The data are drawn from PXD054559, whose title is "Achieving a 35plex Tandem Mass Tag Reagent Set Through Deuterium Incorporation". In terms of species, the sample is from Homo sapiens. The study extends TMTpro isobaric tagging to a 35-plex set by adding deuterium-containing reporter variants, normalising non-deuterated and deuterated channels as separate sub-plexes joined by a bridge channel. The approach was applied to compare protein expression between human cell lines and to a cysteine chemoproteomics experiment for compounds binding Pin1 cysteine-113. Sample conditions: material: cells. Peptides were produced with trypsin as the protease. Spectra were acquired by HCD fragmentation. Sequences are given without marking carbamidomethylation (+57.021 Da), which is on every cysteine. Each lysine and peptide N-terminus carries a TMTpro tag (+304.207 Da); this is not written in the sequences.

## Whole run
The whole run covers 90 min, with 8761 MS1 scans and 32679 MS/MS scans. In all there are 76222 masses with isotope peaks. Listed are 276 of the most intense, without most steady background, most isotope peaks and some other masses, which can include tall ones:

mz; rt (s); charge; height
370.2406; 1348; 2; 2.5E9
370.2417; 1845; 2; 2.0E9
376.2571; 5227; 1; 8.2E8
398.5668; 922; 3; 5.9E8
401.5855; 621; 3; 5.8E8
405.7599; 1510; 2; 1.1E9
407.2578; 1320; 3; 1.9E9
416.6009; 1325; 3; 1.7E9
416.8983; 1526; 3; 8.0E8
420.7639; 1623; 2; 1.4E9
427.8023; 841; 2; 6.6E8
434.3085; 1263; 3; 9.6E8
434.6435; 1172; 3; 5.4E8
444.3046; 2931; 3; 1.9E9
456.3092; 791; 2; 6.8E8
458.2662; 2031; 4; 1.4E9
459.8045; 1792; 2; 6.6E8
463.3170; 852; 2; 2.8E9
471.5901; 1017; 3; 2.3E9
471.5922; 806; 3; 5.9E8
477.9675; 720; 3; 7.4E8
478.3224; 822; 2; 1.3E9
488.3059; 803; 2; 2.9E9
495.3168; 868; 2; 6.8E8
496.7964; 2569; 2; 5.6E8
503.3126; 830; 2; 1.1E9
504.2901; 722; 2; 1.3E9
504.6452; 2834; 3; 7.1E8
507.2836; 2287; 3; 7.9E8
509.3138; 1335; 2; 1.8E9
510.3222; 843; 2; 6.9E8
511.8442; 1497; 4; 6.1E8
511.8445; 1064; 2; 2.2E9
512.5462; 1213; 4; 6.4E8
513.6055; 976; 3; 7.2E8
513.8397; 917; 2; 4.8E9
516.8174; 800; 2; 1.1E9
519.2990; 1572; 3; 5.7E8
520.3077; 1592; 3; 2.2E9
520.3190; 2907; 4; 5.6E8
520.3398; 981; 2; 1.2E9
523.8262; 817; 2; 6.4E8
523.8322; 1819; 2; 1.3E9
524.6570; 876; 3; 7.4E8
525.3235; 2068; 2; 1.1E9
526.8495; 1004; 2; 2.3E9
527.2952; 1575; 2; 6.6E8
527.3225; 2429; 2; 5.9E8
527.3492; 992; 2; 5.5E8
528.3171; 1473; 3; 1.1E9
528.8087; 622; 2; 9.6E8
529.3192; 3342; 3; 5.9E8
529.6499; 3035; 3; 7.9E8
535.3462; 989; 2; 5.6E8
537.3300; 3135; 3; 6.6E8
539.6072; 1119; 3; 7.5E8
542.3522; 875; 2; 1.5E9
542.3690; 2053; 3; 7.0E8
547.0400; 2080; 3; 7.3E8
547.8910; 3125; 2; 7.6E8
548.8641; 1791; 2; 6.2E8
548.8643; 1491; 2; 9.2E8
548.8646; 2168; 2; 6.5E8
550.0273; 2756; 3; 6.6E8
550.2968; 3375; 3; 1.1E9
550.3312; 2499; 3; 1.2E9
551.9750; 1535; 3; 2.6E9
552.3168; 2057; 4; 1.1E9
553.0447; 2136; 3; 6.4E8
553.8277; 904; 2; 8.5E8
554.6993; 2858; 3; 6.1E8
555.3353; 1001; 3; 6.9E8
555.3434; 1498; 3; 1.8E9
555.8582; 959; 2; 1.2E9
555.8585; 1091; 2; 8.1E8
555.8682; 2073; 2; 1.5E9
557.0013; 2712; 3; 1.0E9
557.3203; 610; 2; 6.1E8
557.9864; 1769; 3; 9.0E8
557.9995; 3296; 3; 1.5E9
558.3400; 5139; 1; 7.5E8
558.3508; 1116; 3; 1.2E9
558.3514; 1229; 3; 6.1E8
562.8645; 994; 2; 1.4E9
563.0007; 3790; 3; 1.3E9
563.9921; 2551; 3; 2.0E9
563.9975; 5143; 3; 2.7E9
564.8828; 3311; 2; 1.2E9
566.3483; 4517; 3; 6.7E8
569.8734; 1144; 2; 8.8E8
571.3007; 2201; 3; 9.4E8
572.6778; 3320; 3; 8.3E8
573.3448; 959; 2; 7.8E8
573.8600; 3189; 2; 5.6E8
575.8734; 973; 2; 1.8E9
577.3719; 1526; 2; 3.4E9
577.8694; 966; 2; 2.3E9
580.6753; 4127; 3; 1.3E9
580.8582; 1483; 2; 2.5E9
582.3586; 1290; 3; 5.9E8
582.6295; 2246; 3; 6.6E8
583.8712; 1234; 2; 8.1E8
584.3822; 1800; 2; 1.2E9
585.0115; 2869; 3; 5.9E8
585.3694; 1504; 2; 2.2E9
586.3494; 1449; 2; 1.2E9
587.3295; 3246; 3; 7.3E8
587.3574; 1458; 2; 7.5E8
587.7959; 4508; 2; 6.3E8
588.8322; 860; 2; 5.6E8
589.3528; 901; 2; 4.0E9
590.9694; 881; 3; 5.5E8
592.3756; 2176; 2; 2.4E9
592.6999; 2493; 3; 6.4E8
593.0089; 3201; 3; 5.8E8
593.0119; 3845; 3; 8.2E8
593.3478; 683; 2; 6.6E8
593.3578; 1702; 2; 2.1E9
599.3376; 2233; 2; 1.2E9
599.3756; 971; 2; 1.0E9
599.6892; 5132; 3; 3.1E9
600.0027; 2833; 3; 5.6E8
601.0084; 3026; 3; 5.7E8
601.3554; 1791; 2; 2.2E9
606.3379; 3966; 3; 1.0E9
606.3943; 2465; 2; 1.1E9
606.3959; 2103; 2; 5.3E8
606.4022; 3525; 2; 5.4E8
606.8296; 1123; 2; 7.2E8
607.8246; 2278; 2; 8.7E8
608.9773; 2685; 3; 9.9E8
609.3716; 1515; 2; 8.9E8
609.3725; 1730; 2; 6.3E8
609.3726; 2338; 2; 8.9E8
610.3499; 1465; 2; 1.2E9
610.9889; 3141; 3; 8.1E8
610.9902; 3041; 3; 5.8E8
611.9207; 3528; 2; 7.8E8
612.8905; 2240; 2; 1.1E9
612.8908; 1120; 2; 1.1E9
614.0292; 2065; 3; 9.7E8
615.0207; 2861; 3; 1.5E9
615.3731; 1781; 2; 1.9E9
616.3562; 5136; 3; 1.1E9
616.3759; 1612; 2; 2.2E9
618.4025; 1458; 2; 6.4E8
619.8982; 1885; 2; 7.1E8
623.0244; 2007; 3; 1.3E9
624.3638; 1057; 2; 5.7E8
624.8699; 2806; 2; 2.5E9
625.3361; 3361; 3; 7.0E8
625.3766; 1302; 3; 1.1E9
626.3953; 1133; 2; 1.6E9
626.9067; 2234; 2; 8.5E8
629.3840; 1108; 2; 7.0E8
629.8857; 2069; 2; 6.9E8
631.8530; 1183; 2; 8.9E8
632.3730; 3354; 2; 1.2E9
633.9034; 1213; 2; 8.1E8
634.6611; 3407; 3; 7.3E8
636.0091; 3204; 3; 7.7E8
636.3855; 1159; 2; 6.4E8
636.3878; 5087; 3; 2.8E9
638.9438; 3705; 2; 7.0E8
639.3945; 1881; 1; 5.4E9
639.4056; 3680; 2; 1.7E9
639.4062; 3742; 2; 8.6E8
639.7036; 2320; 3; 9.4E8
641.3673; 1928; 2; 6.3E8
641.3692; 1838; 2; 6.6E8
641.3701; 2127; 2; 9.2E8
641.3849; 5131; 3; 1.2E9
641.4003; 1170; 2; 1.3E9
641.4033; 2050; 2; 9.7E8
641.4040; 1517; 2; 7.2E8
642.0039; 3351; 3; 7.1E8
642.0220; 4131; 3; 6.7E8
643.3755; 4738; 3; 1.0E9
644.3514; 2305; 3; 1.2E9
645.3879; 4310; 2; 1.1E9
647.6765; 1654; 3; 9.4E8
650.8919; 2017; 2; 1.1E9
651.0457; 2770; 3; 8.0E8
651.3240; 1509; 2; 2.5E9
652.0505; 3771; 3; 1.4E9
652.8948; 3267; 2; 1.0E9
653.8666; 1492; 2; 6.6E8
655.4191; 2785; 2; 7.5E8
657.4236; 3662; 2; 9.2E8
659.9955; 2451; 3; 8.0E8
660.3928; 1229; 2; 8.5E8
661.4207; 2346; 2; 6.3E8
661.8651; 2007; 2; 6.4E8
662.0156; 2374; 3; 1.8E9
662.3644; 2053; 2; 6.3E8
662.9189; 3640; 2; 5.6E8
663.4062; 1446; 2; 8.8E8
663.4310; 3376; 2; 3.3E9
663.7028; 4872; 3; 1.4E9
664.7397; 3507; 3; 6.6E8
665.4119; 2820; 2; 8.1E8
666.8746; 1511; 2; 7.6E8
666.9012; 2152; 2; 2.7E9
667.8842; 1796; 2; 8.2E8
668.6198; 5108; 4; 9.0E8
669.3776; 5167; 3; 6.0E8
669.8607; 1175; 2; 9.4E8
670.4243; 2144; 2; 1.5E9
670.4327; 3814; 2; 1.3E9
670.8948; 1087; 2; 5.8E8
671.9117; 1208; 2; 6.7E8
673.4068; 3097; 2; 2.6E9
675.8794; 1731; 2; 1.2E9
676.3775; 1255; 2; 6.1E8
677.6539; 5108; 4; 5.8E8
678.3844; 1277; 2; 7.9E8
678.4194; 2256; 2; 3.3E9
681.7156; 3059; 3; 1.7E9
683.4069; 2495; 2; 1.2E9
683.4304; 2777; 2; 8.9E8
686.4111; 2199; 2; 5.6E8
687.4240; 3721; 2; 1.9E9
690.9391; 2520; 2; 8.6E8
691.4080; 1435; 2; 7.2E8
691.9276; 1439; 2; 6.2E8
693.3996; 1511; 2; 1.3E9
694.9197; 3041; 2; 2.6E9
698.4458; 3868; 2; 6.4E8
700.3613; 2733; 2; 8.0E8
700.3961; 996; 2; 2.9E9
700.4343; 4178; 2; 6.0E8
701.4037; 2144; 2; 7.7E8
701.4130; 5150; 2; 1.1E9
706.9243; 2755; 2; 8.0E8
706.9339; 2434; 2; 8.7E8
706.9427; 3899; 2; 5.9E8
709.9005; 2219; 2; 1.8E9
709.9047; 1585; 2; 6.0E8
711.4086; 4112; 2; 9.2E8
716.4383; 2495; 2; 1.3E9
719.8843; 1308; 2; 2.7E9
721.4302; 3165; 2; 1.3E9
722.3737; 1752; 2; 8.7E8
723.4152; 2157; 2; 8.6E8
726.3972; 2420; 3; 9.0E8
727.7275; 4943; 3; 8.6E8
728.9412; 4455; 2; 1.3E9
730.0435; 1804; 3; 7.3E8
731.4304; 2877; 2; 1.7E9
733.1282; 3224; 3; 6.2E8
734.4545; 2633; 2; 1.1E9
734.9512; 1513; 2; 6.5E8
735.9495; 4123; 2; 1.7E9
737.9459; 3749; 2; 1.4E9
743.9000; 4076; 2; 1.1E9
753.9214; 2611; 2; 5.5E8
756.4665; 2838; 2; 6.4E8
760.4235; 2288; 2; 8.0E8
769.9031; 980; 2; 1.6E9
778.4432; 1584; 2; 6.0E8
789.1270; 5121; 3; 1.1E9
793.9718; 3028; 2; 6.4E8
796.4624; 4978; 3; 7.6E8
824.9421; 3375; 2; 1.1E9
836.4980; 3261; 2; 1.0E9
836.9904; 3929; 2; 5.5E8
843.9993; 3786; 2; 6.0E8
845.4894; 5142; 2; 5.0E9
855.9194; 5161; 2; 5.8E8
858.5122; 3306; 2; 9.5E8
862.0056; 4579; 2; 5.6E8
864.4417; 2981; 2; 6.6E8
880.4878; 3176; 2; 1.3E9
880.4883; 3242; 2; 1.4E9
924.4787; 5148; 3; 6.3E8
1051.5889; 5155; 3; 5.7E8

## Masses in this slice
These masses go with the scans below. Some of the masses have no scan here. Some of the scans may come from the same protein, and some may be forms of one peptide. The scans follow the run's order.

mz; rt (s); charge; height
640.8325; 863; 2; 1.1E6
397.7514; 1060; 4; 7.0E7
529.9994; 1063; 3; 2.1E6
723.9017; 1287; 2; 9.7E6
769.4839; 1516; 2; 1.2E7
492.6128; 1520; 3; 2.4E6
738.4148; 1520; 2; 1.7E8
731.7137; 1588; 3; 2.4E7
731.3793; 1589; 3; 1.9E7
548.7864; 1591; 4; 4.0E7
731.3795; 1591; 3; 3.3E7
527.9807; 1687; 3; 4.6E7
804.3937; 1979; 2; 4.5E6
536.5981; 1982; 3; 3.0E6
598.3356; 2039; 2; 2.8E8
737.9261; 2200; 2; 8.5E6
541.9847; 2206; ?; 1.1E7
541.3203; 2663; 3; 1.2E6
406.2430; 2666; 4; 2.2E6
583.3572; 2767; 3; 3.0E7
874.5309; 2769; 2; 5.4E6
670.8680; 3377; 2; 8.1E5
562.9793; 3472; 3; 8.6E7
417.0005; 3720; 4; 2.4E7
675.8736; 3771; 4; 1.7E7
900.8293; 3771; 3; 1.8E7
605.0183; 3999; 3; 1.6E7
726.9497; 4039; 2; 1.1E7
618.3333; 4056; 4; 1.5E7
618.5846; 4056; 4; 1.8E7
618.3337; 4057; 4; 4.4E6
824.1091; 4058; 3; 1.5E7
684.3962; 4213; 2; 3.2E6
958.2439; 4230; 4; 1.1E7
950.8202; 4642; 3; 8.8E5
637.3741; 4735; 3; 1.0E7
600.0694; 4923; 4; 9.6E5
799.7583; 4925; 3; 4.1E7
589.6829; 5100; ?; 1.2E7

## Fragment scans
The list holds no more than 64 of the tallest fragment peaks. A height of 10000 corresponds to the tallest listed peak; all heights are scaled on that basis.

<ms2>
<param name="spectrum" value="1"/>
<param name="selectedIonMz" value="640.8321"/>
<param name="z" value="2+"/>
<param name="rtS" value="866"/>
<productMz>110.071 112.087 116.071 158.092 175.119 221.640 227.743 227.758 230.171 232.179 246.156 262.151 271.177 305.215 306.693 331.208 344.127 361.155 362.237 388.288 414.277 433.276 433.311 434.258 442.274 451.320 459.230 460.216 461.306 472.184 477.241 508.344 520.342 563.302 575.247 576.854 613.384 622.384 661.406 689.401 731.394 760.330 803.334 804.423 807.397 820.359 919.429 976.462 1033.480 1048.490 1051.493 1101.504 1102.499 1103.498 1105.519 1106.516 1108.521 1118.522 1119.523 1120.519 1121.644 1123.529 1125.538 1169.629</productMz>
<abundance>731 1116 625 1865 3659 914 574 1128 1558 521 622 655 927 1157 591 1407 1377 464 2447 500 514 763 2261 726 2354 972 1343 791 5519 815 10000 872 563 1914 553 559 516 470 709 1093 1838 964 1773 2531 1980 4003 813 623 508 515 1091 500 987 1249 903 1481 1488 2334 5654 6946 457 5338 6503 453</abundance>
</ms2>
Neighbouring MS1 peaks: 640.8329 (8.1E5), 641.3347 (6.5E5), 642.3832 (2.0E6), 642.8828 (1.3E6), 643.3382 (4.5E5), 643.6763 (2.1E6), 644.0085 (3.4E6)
ID: GVPMDQSSR
Posterior probability: 98%
Matched peaks:
112.087 → R-NH3 immonium
158.092 → y1-NH3
175.119 → y1
262.151 → y2
305.215 → tag ion
344.127 → internal-PMD
362.237 → b1
433.311 → a2
459.230 → y4-H2O
460.216 → y8++
461.306 → b2
472.184 → internal-PMDQ
477.241 → y4
575.247 → y5-NH3
661.406 → a4
689.401 → b4
803.334 → y7-NH3
804.423 → b5
820.359 → y7
919.429 → y8

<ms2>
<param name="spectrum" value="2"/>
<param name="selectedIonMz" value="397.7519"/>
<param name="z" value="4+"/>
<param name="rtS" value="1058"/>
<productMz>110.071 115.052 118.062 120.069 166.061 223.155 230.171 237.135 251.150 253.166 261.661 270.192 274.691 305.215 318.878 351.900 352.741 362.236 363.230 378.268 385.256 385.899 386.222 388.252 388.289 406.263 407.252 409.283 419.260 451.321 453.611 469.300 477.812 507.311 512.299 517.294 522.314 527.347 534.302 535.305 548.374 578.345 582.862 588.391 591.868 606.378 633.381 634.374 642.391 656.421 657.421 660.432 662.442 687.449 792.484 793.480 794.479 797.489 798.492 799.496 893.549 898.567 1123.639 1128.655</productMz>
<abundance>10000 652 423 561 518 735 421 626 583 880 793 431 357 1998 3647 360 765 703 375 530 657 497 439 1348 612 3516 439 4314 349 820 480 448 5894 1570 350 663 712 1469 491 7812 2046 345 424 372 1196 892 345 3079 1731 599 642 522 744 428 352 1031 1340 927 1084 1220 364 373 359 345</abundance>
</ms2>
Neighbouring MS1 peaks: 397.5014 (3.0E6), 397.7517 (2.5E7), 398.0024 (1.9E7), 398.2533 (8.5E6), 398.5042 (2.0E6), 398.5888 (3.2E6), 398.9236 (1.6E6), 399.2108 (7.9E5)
ID: TEVHIRPK
Posterior probability: 99%
Matched peaks:
110.071 → H immonium
223.155 → internal-HI-CO
237.135 → internal-VH
251.150 → internal-HI
270.192 → internal-IR
274.691 → y2++
305.215 → tag ion
318.878 → y5+++
351.900 → y6+++
352.741 → y3++
378.268 → a1
386.222 → b4++
406.263 → b1
407.252 → internal-HIR
409.283 → y4++
451.321 → y1
469.300 → y5-NH3++
477.812 → y5++
507.311 → a2
512.299 → b6-NH3++
517.294 → b2-H2O
527.347 → y6++
535.305 → b2
548.374 → y2
582.862 → y7-H2O++
591.868 → y7++
606.378 → a3
634.374 → b3
687.449 → y3-NH3

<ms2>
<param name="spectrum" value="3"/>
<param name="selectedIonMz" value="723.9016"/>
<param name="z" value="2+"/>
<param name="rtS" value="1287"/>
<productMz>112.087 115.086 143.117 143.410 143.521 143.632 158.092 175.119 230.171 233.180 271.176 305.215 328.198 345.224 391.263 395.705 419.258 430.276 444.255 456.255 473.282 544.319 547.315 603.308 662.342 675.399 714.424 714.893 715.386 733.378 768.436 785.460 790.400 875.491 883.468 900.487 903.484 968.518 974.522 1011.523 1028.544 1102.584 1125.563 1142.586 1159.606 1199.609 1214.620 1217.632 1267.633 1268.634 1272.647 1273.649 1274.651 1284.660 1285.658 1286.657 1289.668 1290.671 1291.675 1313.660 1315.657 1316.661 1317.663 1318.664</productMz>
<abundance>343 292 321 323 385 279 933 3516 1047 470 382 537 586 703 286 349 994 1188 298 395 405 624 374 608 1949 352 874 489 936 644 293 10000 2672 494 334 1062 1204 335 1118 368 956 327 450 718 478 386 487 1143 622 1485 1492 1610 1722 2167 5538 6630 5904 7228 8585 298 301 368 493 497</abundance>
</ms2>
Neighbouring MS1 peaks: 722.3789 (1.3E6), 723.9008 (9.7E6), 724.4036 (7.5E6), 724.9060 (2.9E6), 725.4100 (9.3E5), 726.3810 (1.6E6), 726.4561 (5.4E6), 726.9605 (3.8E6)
ID: NQDAGLAQGLR
Posterior probability: 99%
Matched peaks:
112.087 → R-NH3 immonium
158.092 → y1-NH3
175.119 → y1
271.176 → y2-NH3
305.215 → tag ion
328.198 → y3-NH3
345.224 → y3
391.263 → a1
419.258 → b1
456.255 → y4-NH3
473.282 → y4
544.319 → y5
547.315 → b2
662.342 → b3
714.424 → y7
714.893 → parent-H2O++
715.386 → parent-NH3++
733.378 → b4
768.436 → y8-NH3
785.460 → y8
790.400 → b5
875.491 → a6
883.468 → y9-NH3
900.487 → y9
903.484 → b6
974.522 → b7
1011.523 → y10-NH3
1028.544 → y10
1102.584 → b8
1159.606 → b9

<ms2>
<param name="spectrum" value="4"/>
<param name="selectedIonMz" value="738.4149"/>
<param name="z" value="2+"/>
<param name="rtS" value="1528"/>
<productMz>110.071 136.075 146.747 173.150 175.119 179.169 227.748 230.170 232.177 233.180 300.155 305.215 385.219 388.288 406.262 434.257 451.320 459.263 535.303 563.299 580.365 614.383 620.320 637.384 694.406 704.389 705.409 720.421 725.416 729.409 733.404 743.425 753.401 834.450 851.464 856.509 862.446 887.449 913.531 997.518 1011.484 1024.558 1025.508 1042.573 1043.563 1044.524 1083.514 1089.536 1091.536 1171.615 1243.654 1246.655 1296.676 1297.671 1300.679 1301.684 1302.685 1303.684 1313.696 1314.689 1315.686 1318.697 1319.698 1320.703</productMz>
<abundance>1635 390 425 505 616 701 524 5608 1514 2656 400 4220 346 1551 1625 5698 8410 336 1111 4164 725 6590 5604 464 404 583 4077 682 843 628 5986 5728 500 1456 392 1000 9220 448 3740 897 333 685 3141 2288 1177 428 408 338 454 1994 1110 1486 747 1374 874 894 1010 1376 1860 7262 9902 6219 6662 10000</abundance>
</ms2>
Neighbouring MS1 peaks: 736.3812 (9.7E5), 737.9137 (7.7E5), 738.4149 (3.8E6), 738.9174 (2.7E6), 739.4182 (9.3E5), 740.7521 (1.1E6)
ID: EEGIEYK
Posterior probability: 99%
Matched peaks:
136.075 → Y immonium
300.155 → internal-EGI
305.215 → tag ion
406.262 → a1
434.257 → b1
451.320 → y1
535.303 → a2
563.299 → b2
614.383 → y2
620.320 → b3
705.409 → a4
725.416 → y3-H2O
729.409 → parent-H2O++
733.404 → b4
743.425 → y3
834.450 → a5
856.509 → y4
862.446 → b5
913.531 → y5
997.518 → a6
1024.558 → y6-H2O
1025.508 → b6
1042.573 → y6

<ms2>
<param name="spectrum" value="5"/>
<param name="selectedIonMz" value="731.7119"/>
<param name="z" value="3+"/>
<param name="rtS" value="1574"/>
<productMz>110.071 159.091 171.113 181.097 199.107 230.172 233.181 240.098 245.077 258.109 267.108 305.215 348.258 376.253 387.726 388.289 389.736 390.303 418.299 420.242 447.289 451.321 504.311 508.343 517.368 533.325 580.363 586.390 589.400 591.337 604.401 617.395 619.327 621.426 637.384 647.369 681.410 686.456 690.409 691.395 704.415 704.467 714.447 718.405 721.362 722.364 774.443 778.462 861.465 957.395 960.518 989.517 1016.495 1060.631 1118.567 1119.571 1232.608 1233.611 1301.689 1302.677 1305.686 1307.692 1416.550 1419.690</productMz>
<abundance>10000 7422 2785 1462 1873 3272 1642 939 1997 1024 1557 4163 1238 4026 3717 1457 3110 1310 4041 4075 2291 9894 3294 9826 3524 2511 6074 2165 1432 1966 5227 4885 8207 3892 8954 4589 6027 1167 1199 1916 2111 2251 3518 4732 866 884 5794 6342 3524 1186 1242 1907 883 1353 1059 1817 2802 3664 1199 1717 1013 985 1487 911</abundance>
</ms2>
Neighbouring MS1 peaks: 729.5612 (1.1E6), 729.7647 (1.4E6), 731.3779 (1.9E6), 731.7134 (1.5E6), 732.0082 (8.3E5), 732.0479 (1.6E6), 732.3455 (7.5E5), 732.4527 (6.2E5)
ID: AAGIDEQENWHEGK at M+1
Posterior probability: 90%
Matched peaks:
110.071 → H immonium
159.091 → W immonium
171.113 → internal-GI
240.098 → internal-EQ-H2O
245.077 → internal-DE
258.109 → internal-EQ
267.108 → internal-HE
305.215 → tag ion
348.258 → a1
376.253 → b1
387.726 → y4++
447.289 → b2
451.321 → y1
504.311 → b3
508.343 → y2
589.400 → a4
617.395 → b4
637.384 → y3
774.443 → y4
861.465 → b6
960.518 → y5
989.517 → b7
1118.567 → b8
1119.571 → b8 isotope
1232.608 → b9
1233.611 → b9 isotope

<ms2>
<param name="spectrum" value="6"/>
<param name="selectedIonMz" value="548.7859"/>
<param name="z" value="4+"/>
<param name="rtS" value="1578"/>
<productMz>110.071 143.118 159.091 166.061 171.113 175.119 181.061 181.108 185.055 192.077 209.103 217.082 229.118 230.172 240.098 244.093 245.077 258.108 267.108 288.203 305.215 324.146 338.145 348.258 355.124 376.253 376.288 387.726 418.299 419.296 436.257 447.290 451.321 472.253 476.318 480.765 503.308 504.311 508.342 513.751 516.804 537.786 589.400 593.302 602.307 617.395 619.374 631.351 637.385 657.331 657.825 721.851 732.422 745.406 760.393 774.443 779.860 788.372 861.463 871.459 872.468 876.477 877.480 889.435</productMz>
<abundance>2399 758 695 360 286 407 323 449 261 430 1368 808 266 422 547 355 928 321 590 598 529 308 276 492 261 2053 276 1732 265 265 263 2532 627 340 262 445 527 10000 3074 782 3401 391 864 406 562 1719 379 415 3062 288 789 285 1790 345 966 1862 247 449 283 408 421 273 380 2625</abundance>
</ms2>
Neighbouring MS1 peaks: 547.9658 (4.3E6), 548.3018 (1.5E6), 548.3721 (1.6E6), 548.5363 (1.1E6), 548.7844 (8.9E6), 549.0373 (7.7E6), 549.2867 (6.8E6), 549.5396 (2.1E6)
ID: AAGIDEQENWHEGK
Posterior probability: 99%
Matched peaks:
110.071 → H immonium
143.118 → internal-GI-CO
159.091 → W immonium
171.113 → internal-GI
217.082 → internal-DE-CO
229.118 → internal-ID
240.098 → internal-EQ-H2O
244.093 → internal-EN
245.077 → internal-DE
258.108 → internal-EQ
267.108 → internal-HE
305.215 → tag ion
324.146 → internal-WH
348.258 → a1
376.253 → b1
387.726 → y4++
419.296 → a2
447.290 → b2
451.321 → y1
472.253 → y5-NH3++
476.318 → a3
480.765 → y5++
504.311 → b3
508.342 → y2
537.786 → y6++
589.400 → a4
593.302 → y7-H2O++
602.307 → y7++
617.395 → b4
619.374 → y3-H2O
637.385 → y3
657.331 → y8-H2O++
657.825 → y8-NH3++
721.851 → y9-H2O++
732.422 → b5
774.443 → y4
779.860 → y10-NH3++
788.372 → y10++
861.463 → b6

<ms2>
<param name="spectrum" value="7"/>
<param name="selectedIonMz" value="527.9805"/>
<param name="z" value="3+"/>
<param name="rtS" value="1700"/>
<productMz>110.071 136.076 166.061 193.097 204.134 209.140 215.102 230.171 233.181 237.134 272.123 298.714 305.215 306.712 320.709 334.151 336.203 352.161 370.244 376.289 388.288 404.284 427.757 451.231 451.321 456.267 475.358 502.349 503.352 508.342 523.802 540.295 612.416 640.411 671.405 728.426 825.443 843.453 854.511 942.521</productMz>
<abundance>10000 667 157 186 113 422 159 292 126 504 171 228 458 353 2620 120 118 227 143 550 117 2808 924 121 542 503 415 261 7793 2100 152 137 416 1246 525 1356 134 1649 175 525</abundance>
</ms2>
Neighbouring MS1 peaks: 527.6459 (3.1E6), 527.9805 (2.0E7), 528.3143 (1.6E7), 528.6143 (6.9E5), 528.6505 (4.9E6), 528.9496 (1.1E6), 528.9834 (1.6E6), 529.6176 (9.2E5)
ID: VVHVN(+0.98)GYGK
Posterior probability: 99%
Matched peaks:
110.071 → H immonium
136.076 → Y immonium
209.140 → internal-VH-CO
215.102 → internal-VN(+0.98)
237.134 → internal-VH
272.123 → internal-VN(+0.98)G
305.215 → tag ion
320.709 → b3++
336.203 → y3++
352.161 → internal-HVN(+0.98)
370.244 → b4++
376.289 → a1
404.284 → b1
427.757 → b5++
451.231 → internal-VHVN(+0.98)
451.321 → y1
456.267 → b6++
475.358 → a2
503.352 → b2
508.342 → y2
540.295 → y7++
612.416 → a3
640.411 → b3
671.405 → y3
728.426 → y4
843.453 → y5
854.511 → b5
942.521 → y6

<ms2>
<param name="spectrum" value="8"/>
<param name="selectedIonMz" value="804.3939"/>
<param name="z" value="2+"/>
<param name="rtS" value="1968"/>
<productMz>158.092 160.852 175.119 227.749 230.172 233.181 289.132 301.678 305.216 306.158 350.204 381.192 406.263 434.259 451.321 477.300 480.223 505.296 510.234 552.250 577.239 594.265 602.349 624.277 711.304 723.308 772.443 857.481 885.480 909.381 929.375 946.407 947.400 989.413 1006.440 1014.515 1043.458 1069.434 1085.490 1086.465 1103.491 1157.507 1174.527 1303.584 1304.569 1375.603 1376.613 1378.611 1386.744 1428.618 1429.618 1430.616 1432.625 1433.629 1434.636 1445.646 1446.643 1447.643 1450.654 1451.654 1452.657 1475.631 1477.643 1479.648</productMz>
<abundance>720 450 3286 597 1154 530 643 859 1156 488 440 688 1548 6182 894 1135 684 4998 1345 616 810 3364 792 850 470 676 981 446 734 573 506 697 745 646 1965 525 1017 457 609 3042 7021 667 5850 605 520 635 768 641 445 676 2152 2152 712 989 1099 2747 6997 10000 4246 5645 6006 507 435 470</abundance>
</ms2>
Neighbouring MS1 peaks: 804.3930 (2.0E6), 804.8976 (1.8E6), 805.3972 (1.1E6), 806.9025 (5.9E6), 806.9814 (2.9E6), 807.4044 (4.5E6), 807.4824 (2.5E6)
ID: EAPPWENSSMR
Posterior probability: 99%
Matched peaks:
158.092 → y1-NH3
175.119 → y1
289.132 → y2-NH3
305.216 → tag ion
306.158 → y2
381.192 → internal-PPW
406.263 → a1
434.259 → b1
477.300 → a2
480.223 → y4
505.296 → b2
510.234 → internal-PPWE
552.250 → y9++
577.239 → y5-NH3
594.265 → y5
602.349 → b3
624.277 → internal-PPWEN
711.304 → internal-PPWENS
723.308 → y6
857.481 → a5
885.480 → b5
909.381 → y7
989.413 → y8-NH3
1006.440 → y8
1014.515 → b6
1085.490 → y9-H2O
1086.465 → y9-NH3
1103.491 → y9
1157.507 → y10-NH3
1174.527 → y10

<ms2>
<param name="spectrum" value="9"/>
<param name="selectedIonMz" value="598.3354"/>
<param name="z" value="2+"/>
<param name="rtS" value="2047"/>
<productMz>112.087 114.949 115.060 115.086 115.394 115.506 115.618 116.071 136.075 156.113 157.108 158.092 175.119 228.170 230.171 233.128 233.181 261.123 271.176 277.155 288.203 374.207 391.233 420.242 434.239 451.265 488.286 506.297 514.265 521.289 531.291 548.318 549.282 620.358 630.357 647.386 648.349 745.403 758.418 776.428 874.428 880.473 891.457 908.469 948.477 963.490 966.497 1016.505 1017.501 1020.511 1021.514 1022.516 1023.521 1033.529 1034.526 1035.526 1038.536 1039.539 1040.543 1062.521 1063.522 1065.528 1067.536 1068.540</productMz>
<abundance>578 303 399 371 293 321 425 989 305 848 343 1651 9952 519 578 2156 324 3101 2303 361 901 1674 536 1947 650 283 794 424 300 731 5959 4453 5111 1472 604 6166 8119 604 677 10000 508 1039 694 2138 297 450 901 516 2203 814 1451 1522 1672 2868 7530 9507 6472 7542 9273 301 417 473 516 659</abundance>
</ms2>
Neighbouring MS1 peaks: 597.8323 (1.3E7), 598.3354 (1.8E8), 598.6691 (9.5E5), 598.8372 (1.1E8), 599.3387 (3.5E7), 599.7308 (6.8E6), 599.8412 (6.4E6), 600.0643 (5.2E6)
ID: DEVPYLR
Posterior probability: 99%
Matched peaks:
112.087 → R-NH3 immonium
136.075 → Y immonium
157.108 → y1-H2O
158.092 → y1-NH3
175.119 → y1
233.128 → internal-PY-CO
261.123 → internal-PY
271.176 → y2-NH3
277.155 → internal-YL
288.203 → y2
374.207 → internal-PYL
420.242 → b1
434.239 → y3-NH3
451.265 → y3
521.289 → a2
531.291 → y4-NH3
548.318 → y4
549.282 → b2
620.358 → a3
630.357 → y5-NH3
647.386 → y5
648.349 → b3
745.403 → b4
758.418 → y6-H2O
776.428 → y6
880.473 → a5
908.469 → b5

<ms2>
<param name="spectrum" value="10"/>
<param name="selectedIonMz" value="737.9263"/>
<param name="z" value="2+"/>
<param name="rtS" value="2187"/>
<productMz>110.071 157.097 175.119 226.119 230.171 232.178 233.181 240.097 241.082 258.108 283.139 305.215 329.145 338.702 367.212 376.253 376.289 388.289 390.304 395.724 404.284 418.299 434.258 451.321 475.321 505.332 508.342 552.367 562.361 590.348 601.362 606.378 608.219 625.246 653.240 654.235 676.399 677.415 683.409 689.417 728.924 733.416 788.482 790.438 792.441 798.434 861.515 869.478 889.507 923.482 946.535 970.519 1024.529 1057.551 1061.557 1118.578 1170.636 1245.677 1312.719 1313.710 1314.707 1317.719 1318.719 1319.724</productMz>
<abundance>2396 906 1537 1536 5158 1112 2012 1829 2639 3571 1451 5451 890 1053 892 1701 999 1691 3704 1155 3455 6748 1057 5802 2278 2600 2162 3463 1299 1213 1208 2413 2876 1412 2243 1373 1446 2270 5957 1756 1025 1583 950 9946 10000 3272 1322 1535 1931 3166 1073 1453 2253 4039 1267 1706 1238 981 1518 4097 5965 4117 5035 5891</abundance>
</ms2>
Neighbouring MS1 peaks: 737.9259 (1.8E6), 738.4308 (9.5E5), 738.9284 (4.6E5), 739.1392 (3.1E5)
ID: LSTADMTK
Posterior probability: 99%
Matched peaks:
305.215 → tag ion
390.304 → a1
418.299 → b1
451.321 → y1
505.332 → b2
552.367 → y2
606.378 → b3
677.415 → b4
683.409 → y3
728.924 → parent-H2O++
792.441 → b5
798.434 → y4
869.478 → y5
923.482 → b6
970.519 → y6
1024.529 → b7
1057.551 → y7

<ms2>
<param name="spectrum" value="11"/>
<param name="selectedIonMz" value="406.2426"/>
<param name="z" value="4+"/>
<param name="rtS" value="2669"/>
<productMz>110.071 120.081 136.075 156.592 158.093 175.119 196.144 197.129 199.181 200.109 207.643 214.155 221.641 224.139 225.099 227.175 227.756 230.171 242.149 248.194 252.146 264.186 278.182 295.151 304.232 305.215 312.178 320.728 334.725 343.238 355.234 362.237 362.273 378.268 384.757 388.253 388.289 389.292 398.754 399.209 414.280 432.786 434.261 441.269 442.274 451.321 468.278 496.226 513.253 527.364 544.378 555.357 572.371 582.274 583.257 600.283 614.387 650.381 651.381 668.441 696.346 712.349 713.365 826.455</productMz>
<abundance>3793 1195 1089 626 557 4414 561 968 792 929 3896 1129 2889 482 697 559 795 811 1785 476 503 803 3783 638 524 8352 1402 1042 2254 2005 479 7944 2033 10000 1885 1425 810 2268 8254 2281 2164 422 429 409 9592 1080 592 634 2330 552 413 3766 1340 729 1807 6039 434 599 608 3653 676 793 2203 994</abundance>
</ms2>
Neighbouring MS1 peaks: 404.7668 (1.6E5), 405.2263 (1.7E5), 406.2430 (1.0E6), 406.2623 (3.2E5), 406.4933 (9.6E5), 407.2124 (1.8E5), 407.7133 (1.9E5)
ID: HLLQLLSNSHR
Posterior probability: 99%
Matched peaks:
110.071 → H immonium
156.592 → y2++
158.093 → y1-NH3
175.119 → y1
199.181 → internal-LL-CO
200.109 → y3++
214.155 → internal-LQ-CO
221.641 → b1++
225.099 → internal-SH
227.175 → internal-LL
242.149 → internal-LQ
278.182 → b2++
295.151 → y2-NH3
305.215 → tag ion
312.178 → y2
334.725 → b3++
355.234 → internal-LLQ
398.754 → b4++
399.209 → y3
414.280 → a1
442.274 → b1
496.226 → y4-NH3
513.253 → y4
527.364 → a2
555.357 → b2
582.274 → y5-H2O
583.257 → y5-NH3
600.283 → y5
668.441 → b3
696.346 → y6-NH3
713.365 → y6
826.455 → y7

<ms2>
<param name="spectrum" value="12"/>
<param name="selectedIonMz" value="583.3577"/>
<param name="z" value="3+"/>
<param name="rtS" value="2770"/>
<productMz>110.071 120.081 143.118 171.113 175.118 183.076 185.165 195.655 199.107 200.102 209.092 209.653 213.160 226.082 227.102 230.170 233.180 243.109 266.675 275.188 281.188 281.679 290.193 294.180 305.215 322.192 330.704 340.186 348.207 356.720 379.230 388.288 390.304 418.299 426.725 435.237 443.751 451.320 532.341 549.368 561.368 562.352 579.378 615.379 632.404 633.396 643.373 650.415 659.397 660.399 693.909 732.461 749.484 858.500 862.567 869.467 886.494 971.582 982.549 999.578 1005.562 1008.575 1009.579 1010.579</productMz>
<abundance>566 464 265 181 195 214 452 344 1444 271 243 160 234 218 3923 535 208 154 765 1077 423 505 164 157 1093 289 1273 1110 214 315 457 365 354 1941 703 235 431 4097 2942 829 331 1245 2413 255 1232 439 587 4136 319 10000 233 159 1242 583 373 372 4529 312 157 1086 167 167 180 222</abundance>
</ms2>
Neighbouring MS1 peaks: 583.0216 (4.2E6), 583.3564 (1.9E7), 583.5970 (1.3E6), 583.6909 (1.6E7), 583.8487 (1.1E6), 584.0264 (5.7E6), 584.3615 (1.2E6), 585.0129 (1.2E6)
ID: LNQPELVAQK
Posterior probability: 99%
Matched peaks:
143.118 → internal-VA-CO
171.113 → internal-VA
185.165 → internal-LV-CO
199.107 → internal-PE-CO
200.102 → internal-AQ
209.092 → internal-PE-H2O
213.160 → internal-LV
227.102 → internal-PE
243.109 → internal-NQ
281.679 → y2-NH3++
290.193 → y2++
305.215 → tag ion
340.186 → internal-PEL
390.304 → a1
418.299 → b1
451.320 → y1
532.341 → b2
561.368 → y2-H2O
562.352 → y2-NH3
579.378 → y2
632.404 → a3
643.373 → b3-NH3
650.415 → y3
660.399 → b3
732.461 → y4-NH3
749.484 → y4
858.500 → a5
862.567 → y5
869.467 → b5-NH3
886.494 → b5
971.582 → a6
982.549 → b6-NH3
999.578 → b6

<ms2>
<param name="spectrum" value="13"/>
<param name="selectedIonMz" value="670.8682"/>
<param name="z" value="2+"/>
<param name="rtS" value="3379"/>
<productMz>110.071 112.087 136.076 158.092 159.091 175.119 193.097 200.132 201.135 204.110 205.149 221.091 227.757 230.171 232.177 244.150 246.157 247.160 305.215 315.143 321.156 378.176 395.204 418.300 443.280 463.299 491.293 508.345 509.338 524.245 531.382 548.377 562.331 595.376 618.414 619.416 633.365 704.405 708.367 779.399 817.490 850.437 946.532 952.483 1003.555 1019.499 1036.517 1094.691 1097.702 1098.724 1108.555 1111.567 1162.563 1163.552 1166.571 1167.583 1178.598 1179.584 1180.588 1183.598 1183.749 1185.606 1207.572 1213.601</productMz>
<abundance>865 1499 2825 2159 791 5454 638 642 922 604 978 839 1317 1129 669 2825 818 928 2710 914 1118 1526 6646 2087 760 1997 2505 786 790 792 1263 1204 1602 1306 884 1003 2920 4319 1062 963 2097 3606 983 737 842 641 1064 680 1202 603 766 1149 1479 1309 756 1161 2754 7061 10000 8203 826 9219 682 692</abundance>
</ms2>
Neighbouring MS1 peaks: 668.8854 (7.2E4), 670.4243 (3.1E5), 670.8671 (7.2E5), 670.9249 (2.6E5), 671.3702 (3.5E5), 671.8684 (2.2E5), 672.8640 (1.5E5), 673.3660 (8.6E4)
ID: WAAALEGYR
Posterior probability: 99%
Matched peaks:
112.087 → R-NH3 immonium
136.076 → Y immonium
158.092 → y1-NH3
159.091 → W immonium
175.119 → y1
305.215 → tag ion
321.156 → y2-NH3
378.176 → y3-NH3
395.204 → y3
463.299 → a1
491.293 → b1
524.245 → y4
562.331 → b2
633.365 → b3
704.405 → b4
708.367 → y6
779.399 → y7
817.490 → b5
850.437 → y8
946.532 → b6
1003.555 → b7

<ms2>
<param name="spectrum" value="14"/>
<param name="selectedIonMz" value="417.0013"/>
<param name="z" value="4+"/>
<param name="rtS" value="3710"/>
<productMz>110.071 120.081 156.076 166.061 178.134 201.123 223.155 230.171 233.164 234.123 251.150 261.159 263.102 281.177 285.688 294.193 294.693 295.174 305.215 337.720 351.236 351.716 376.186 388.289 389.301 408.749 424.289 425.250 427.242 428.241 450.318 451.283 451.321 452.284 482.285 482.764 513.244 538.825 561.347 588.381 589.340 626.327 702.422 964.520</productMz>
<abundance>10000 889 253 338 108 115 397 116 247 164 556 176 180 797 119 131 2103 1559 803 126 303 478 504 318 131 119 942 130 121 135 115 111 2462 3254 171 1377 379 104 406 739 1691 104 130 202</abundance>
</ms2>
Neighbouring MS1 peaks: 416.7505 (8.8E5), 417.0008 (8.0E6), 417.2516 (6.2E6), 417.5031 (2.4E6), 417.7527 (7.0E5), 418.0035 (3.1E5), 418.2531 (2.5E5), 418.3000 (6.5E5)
ID: FHLFDIHK
Posterior probability: 99%
Matched peaks:
110.071 → H immonium
120.081 → F immonium
223.155 → internal-HL-CO
233.164 → internal-LF-CO
251.150 → internal-HL
261.159 → internal-LF
263.102 → internal-FD
294.693 → y2++
295.174 → b2++
305.215 → tag ion
351.236 → y3++
351.716 → b3++
376.186 → internal-LFD
408.749 → y4++
424.289 → a1
425.250 → b4++
451.321 → y1
452.284 → b1
482.285 → y5++
482.764 → b5++
513.244 → internal-HLFD
538.825 → y6++
561.347 → a2
588.381 → y2
589.340 → b2
702.422 → b3
964.520 → b5

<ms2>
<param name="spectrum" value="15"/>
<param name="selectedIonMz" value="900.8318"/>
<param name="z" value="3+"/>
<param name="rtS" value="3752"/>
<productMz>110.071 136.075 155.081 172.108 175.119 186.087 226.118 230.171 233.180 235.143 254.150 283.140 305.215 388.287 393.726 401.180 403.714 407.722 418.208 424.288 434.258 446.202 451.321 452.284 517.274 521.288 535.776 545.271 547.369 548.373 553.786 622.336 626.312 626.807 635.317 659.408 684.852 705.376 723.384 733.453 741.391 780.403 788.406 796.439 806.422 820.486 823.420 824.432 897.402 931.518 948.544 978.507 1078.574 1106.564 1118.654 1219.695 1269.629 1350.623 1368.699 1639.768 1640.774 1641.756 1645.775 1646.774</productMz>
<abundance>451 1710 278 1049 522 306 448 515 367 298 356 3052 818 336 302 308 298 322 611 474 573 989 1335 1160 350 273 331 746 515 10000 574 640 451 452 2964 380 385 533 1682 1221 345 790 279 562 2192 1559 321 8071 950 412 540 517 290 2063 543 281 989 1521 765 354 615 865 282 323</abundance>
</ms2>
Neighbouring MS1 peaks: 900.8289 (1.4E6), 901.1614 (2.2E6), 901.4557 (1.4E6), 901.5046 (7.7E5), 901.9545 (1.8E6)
ID: ESTTTPGQYVLTGLQSGQPK
Posterior probability: 99%
Matched peaks:
136.075 → Y immonium
155.081 → internal-PG
186.087 → internal-GQ
226.118 → internal-QP
283.140 → internal-PGQ
305.215 → tag ion
401.180 → internal-QSGQ
434.258 → b1
446.202 → internal-PGQY
451.321 → y1
521.288 → b2
545.271 → internal-PGQYV
548.373 → y2
622.336 → b3
659.408 → y3-NH3
705.376 → b4-H2O
723.384 → b4
733.453 → y4
796.439 → a5
806.422 → b5-H2O
820.486 → y5
824.432 → b5
931.518 → y6-NH3
948.544 → y6
978.507 → b7
1078.574 → a8
1106.564 → b8
1118.654 → y8
1219.695 → y9
1269.629 → b9
1368.699 → b10

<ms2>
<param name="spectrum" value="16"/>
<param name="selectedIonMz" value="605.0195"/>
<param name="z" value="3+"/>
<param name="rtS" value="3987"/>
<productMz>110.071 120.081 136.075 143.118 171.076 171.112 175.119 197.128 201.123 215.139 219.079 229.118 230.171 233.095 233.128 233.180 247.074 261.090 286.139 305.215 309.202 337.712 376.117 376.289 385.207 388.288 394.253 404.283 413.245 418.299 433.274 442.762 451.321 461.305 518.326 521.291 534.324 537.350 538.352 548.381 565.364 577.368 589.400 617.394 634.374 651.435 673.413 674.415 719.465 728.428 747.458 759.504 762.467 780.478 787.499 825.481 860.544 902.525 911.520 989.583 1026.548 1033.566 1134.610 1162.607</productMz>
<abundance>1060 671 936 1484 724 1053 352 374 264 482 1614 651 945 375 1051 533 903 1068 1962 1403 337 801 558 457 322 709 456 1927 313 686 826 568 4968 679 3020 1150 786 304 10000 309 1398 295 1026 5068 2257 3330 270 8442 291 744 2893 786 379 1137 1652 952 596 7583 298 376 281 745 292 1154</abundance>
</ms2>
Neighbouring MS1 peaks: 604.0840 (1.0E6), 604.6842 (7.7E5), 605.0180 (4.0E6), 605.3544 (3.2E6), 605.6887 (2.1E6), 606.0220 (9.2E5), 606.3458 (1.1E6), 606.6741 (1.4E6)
ID: VGGVGIDMEISK
Posterior probability: 99%
Matched peaks:
143.118 → internal-GI-CO
171.112 → internal-GI
201.123 → internal-IS
219.079 → internal-DM-CO
229.118 → internal-ID
233.095 → internal-ME-CO
247.074 → internal-DM
261.090 → internal-ME
286.139 → internal-GID
305.215 → tag ion
376.117 → internal-DME
376.289 → a1
385.207 → internal-VGID
404.283 → b1
451.321 → y1
461.305 → b2
518.326 → b3
538.352 → y2
589.400 → a4
617.394 → b4
651.435 → y3
674.415 → b5
759.504 → a6
762.467 → y4-H2O
780.478 → y4
787.499 → b6
902.525 → b7
911.520 → y5
1026.548 → y6
1033.566 → b8
1134.610 → a9
1162.607 → b9

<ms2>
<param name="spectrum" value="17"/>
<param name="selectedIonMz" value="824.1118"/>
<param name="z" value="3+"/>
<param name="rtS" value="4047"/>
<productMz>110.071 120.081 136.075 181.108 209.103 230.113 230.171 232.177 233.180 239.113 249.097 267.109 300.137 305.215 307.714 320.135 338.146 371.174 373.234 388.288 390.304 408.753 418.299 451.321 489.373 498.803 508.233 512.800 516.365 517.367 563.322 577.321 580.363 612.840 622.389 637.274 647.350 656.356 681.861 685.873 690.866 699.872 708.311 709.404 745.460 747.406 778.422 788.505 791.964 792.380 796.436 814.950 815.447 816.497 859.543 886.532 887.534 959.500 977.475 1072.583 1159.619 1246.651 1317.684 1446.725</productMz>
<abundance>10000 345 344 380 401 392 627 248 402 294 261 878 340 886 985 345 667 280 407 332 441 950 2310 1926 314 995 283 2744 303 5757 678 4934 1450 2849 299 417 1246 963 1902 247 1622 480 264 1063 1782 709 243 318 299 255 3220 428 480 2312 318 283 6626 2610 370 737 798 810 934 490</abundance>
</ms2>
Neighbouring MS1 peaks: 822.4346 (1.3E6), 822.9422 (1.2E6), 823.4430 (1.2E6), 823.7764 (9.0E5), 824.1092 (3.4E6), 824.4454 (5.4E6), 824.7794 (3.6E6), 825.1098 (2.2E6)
ID: LVPMAAHEASSLYSEEK
Posterior probability: 99%
Matched peaks:
110.071 → H immonium
136.075 → Y immonium
181.108 → internal-AH-CO
209.103 → internal-AH
239.113 → internal-HE-CO
249.097 → internal-HE-H2O
267.109 → internal-HE
300.137 → internal-PMA
305.215 → tag ion
320.135 → internal-AHE-H2O
338.146 → internal-AHE
371.174 → internal-PMAA
390.304 → a1
418.299 → b1
451.321 → y1
489.373 → a2
508.233 → internal-PMAAH
512.800 → b7++
517.367 → b2
577.321 → b8++
580.363 → y2
612.840 → b9++
637.274 → internal-PMAAHE
647.350 → b10-H2O++
656.356 → b10++
690.866 → b11-H2O++
699.872 → b11++
709.404 → y3
745.460 → b4
747.406 → b12-H2O++
778.422 → y4-H2O
788.505 → a5
796.436 → y4
816.497 → b5
859.543 → a6
887.534 → b6
959.500 → y5
977.475 → y15++
1072.583 → y6
1159.619 → y7
1246.651 → y8
1317.684 → y9
1446.725 → y10

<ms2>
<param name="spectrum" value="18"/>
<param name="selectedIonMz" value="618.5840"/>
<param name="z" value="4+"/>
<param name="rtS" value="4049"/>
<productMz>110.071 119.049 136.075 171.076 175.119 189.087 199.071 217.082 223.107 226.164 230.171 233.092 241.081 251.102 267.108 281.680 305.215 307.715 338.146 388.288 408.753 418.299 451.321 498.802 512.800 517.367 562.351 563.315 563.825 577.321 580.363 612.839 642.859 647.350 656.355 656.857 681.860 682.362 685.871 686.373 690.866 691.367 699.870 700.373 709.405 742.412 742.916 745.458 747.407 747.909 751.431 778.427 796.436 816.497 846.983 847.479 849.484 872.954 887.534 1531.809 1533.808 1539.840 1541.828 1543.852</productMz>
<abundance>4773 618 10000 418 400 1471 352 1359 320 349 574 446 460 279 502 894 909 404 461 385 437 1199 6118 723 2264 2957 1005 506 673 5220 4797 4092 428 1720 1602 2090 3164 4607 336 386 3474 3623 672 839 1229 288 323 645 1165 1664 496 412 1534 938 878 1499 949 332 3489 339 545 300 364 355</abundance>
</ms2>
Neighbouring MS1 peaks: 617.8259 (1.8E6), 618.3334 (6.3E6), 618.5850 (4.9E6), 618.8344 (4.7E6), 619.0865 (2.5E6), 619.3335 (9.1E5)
ID: LVPMAAHEASSLYSEEK at M+1
Posterior probability: 99%
Matched peaks:
110.071 → H immonium
136.075 → Y immonium
189.087 → internal-SE-CO
199.071 → internal-SE-H2O
217.082 → internal-SE
223.107 → internal-YS-CO
226.164 → y1++
233.092 → internal-YS-H2O
251.102 → internal-YS
267.108 → internal-HE
281.680 → y2-H2O++
305.215 → tag ion
338.146 → internal-AHE
418.299 → b1
451.321 → y1
512.800 → b7++
517.367 → b2
562.351 → y2-H2O
577.321 → b8++
580.363 → y2
612.839 → b9++
647.350 → b10-H2O++
656.355 → b10++
656.857 → b10++ isotope
690.866 → b11-H2O++
691.367 → b11-H2O++ isotope
699.870 → b11++
700.373 → b11++ isotope
709.405 → y3
745.458 → b4
747.407 → b12-H2O++
747.909 → b12-H2O++ isotope
778.427 → y4-H2O
796.436 → y4
816.497 → b5
887.534 → b6

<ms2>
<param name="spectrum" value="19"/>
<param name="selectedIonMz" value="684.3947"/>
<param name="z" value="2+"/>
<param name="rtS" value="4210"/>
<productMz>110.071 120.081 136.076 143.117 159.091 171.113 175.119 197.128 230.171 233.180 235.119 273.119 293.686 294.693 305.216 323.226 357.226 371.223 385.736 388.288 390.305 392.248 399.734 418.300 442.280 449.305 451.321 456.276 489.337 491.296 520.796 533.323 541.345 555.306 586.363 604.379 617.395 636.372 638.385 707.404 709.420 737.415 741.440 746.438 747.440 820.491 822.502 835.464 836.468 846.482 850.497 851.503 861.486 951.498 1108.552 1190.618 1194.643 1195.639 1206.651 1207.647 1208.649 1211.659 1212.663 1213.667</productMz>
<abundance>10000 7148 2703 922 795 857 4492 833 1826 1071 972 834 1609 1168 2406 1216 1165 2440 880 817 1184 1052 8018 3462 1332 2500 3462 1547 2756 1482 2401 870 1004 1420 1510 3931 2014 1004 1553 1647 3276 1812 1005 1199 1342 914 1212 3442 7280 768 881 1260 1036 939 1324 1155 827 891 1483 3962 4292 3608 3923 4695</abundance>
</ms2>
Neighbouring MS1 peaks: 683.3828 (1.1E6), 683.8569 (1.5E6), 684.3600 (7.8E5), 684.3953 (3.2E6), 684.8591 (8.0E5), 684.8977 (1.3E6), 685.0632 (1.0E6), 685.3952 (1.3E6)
ID: LDGFILTER
Posterior probability: 60%
Also possible: none of these [40%]
Matched peaks:
120.081 → F immonium
175.119 → y1
305.216 → tag ion
390.305 → a1
418.300 → b1
533.323 → b2
709.420 → a4
737.415 → b4
822.502 → a5
835.464 → y7
850.497 → b5

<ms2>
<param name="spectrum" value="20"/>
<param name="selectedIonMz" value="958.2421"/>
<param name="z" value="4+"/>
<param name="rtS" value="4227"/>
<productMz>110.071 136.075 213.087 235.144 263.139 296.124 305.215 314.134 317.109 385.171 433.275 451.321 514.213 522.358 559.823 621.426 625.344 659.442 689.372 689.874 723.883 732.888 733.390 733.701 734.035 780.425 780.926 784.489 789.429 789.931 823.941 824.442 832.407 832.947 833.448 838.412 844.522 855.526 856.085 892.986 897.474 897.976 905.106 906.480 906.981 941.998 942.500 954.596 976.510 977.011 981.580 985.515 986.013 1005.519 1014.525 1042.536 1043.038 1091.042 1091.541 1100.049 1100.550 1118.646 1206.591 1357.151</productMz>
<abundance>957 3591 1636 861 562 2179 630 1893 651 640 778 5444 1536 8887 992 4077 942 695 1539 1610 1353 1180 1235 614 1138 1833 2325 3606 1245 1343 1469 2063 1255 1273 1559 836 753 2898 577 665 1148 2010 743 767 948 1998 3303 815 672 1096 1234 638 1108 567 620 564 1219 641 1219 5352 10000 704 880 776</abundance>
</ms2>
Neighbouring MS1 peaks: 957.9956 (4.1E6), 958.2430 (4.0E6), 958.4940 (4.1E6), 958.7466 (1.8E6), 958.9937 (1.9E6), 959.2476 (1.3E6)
ID: QIIANHHMQ(+0.98)SISFASGGDPDTAEYVAYVAK
Posterior probability: 90%
Matched peaks:
110.071 → H immonium
136.075 → Y immonium
213.087 → internal-DP
235.144 → internal-YV-CO
263.139 → internal-YV
296.124 → internal-PDT-H2O
305.215 → tag ion
314.134 → internal-PDT
317.109 → internal-SGGD
385.171 → internal-PDTA
433.275 → b1
451.321 → y1
522.358 → y2
559.823 → b7++
621.426 → y3
625.344 → b8++
659.442 → b3
689.874 → b9++
733.390 → b10++
734.035 → b18+++
780.926 → b11-H2O++
784.489 → y4
789.931 → b11++
824.442 → b12-H2O++
833.448 → b12++
838.412 → b21+++
844.522 → b5
855.526 → y5
897.976 → b13-H2O++
905.106 → b23+++
906.981 → b13++
942.500 → b14++
954.596 → y6
977.011 → b15-H2O++
981.580 → b6
986.013 → b15++
1005.519 → b16-H2O++
1014.525 → b16++
1043.038 → b17++
1091.541 → b18-H2O++
1100.550 → b18++
1118.646 → b7
1206.591 → b20++
1357.151 → b23++

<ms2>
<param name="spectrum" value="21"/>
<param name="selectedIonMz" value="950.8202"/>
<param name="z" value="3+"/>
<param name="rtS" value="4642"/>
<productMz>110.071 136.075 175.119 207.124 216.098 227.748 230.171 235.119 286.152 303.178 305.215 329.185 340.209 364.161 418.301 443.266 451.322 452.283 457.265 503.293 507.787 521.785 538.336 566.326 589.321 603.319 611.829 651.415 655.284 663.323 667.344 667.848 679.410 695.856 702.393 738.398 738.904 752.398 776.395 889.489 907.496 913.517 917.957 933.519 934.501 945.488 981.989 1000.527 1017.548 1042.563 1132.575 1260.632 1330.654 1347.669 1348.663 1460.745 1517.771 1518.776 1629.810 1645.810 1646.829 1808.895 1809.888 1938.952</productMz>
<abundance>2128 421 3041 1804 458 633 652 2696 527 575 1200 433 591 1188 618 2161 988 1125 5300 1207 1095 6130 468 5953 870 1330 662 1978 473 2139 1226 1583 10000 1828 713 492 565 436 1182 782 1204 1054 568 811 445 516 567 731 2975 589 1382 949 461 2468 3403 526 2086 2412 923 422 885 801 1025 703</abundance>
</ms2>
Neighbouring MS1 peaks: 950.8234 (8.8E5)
ID: FNLPHEYQGISQDQLICSLQR
Posterior probability: 99%
Matched peaks:
110.071 → H immonium
136.075 → Y immonium
175.119 → y1
207.124 → internal-PH-CO
216.098 → internal-SQ
235.119 → internal-PH
286.152 → y2-NH3
303.178 → y2
305.215 → tag ion
364.161 → internal-PHE
452.283 → b1
457.265 → b5++
503.293 → y4
521.785 → b6++
538.336 → a2
566.326 → b2
603.319 → b7++
651.415 → a3
655.284 → internal-PHEYQ
663.323 → y5
667.344 → b8++
667.848 → b8++ isotope
679.410 → b3
695.856 → b9++
752.398 → b10++
889.489 → y7
913.517 → b5
1000.527 → y8-NH3
1017.548 → y8
1042.563 → b6
1132.575 → y9
1260.632 → y10
1347.669 → y11
1348.663 → y11 isotope
1460.745 → y12
1517.771 → y13
1518.776 → y13 isotope
1808.895 → y15
1809.888 → y15 isotope

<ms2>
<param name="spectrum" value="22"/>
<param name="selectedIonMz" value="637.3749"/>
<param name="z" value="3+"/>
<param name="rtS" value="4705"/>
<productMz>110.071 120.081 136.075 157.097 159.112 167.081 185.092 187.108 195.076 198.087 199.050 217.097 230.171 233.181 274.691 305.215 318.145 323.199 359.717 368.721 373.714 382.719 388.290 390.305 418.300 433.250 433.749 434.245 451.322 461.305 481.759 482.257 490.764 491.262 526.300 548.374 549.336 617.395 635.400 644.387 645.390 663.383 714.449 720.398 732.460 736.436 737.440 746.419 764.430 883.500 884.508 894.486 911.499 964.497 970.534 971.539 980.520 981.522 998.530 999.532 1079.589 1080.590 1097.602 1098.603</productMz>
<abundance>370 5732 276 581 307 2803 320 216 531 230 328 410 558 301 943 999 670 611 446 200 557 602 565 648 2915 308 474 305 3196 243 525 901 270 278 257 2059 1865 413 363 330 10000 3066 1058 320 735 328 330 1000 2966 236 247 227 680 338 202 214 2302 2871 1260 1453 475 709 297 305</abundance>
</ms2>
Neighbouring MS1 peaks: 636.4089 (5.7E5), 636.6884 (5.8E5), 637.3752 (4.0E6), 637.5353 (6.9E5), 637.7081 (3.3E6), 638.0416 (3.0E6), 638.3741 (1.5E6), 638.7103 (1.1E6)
ID: none found

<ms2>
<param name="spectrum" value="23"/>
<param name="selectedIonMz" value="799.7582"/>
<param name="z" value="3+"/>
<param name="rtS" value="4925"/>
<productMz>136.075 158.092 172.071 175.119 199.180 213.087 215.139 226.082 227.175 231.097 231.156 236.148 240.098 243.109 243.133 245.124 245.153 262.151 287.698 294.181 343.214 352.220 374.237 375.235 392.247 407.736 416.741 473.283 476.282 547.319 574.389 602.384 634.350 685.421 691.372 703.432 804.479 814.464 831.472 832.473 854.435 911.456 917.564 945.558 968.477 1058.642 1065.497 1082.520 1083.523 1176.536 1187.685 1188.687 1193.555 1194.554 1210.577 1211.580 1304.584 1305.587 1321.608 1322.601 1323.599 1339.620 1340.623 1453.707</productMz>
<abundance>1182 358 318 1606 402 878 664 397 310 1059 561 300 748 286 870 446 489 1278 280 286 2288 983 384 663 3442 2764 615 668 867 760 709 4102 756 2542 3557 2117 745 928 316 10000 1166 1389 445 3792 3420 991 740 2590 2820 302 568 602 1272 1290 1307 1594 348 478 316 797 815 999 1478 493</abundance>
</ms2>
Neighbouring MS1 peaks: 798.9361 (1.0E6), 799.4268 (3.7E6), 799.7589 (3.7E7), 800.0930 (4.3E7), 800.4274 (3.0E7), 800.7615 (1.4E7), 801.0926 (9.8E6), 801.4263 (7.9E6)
ID: SPITELLEQNGGYGSATLSR
Posterior probability: 99%
Matched peaks:
136.075 → Y immonium
158.092 → y1-NH3
172.071 → internal-NG
175.119 → y1
199.180 → internal-LL-CO
213.087 → internal-TE-H2O
215.139 → internal-IT
227.175 → internal-LL
231.097 → internal-TE
243.109 → internal-QN
243.133 → internal-EL
245.124 → y2-NH3
262.151 → y2
375.235 → y3
392.247 → b1
476.282 → y4
547.319 → y5
574.389 → a3
602.384 → b3
634.350 → y6
685.421 → b4-H2O
691.372 → y7
703.432 → b4
804.479 → a5
814.464 → b5-H2O
832.473 → b5
854.435 → y8
911.456 → y9
917.564 → a6
945.558 → b6
968.477 → y10
1058.642 → b7
1065.497 → y11-NH3
1082.520 → y11
1083.523 → y11 isotope
1187.685 → b8
1188.687 → b8 isotope
1193.555 → y12-NH3
1194.554 → y12-NH3 isotope
1210.577 → y12
1211.580 → y12 isotope
1321.608 → y13-H2O
1322.601 → y13-NH3
1323.599 → y13-NH3 isotope
1339.620 → y13
1340.623 → y13 isotope

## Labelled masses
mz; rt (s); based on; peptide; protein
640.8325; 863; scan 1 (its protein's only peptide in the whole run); GVPMDQSSR; INPP5B (rests on one peptide)
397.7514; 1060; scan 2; TEVHIRPK; LAP3
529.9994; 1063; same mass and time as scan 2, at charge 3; TEVHIRPK; LAP3
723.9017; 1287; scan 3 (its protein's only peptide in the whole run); NQDAGLAQGLR; FKBPL (rests on one peptide)
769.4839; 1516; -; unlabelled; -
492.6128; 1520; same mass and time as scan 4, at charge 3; EEGIEYK; DLD
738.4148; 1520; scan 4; EEGIEYK; DLD
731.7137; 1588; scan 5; AAGIDEQENWHEGK at M+1; LAP3
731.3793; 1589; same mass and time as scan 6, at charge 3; AAGIDEQENWHEGK; LAP3
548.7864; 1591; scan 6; AAGIDEQENWHEGK; LAP3
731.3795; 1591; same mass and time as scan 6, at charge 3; AAGIDEQENWHEGK; LAP3
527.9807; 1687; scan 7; VVHVN(+0.98)GYGK; DLD
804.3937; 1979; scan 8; EAPPWENSSMR; GAK
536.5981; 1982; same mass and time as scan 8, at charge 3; EAPPWENSSMR; GAK
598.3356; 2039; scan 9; DEVPYLR; LAP3
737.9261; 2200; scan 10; LSTADMTK; LAP3
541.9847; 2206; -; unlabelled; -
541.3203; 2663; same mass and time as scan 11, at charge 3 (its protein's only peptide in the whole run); HLLQLLSNSHR; FRMD6 (rests on one peptide)
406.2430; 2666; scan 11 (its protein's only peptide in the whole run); HLLQLLSNSHR; FRMD6 (rests on one peptide)
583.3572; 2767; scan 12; LNQPELVAQK; GABPA
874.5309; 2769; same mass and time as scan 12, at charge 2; LNQPELVAQK; GABPA
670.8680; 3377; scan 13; WAAALEGYR; GABPA
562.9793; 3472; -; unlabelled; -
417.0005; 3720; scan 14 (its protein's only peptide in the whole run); FHLFDIHK; POMK (rests on one peptide)
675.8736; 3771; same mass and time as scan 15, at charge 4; ESTTTPGQYVLTGLQSGQPK; SHC1
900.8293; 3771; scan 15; ESTTTPGQYVLTGLQSGQPK; SHC1
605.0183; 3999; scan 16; VGGVGIDMEISK; DLD
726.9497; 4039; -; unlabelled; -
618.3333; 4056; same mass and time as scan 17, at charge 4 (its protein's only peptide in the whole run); LVPMAAHEASSLYSEEK; PTPN23 (rests on one peptide)
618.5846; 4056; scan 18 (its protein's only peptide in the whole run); LVPMAAHEASSLYSEEK at M+1; PTPN23 (rests on one peptide)
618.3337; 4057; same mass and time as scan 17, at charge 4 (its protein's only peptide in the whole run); LVPMAAHEASSLYSEEK; PTPN23 (rests on one peptide)
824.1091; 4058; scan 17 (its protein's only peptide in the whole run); LVPMAAHEASSLYSEEK; PTPN23 (rests on one peptide)
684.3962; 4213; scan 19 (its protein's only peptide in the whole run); LDGFILTER (uncertain); ULK3, if the peptide is right (rests on one peptide)
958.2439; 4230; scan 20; QIIANHHMQ(+0.98)SISFASGGDPDTAEYVAYVAK; SHC1
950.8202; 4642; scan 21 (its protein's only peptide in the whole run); FNLPHEYQGISQDQLICSLQR; HYLS1 (rests on one peptide)
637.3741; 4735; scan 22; unlabelled; -
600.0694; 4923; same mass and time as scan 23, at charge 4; SPITELLEQNGGYGSATLSR; GAK
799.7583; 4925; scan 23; SPITELLEQNGGYGSATLSR; GAK
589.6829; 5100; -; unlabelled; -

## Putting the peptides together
- Scans 2, 5, 6, 9 and 10: 4 peptides of Cytosol aminopeptidase (LAP3, P28838). These scans cover residues 27-34, 105-118, 230-237 and 490-496 of its 519 residues.
- Scans 4, 7 and 16: 3 peptides of Dihydrolipoyl dehydrogenase, mitochondrial (DLD, P09622). These scans cover residues 147-155, 248-259 and 411-417 of its 509 residues.
- Scans 8 and 23: 2 peptides of Cyclin-G-associated kinase (GAK, O14976). These scans cover residues 326-345 and 718-728 of its 1311 residues.
- Scans 12 and 13: 2 peptides of GA-binding protein alpha chain (GABPA, Q06546). These scans cover residues 166-174 and 350-359 of its 454 residues.
- Scans 15 and 20: 2 peptides of SHC-transforming protein 1 (SHC1, P29353). These scans cover residues 250-279 and 512-531 of its 583 residues.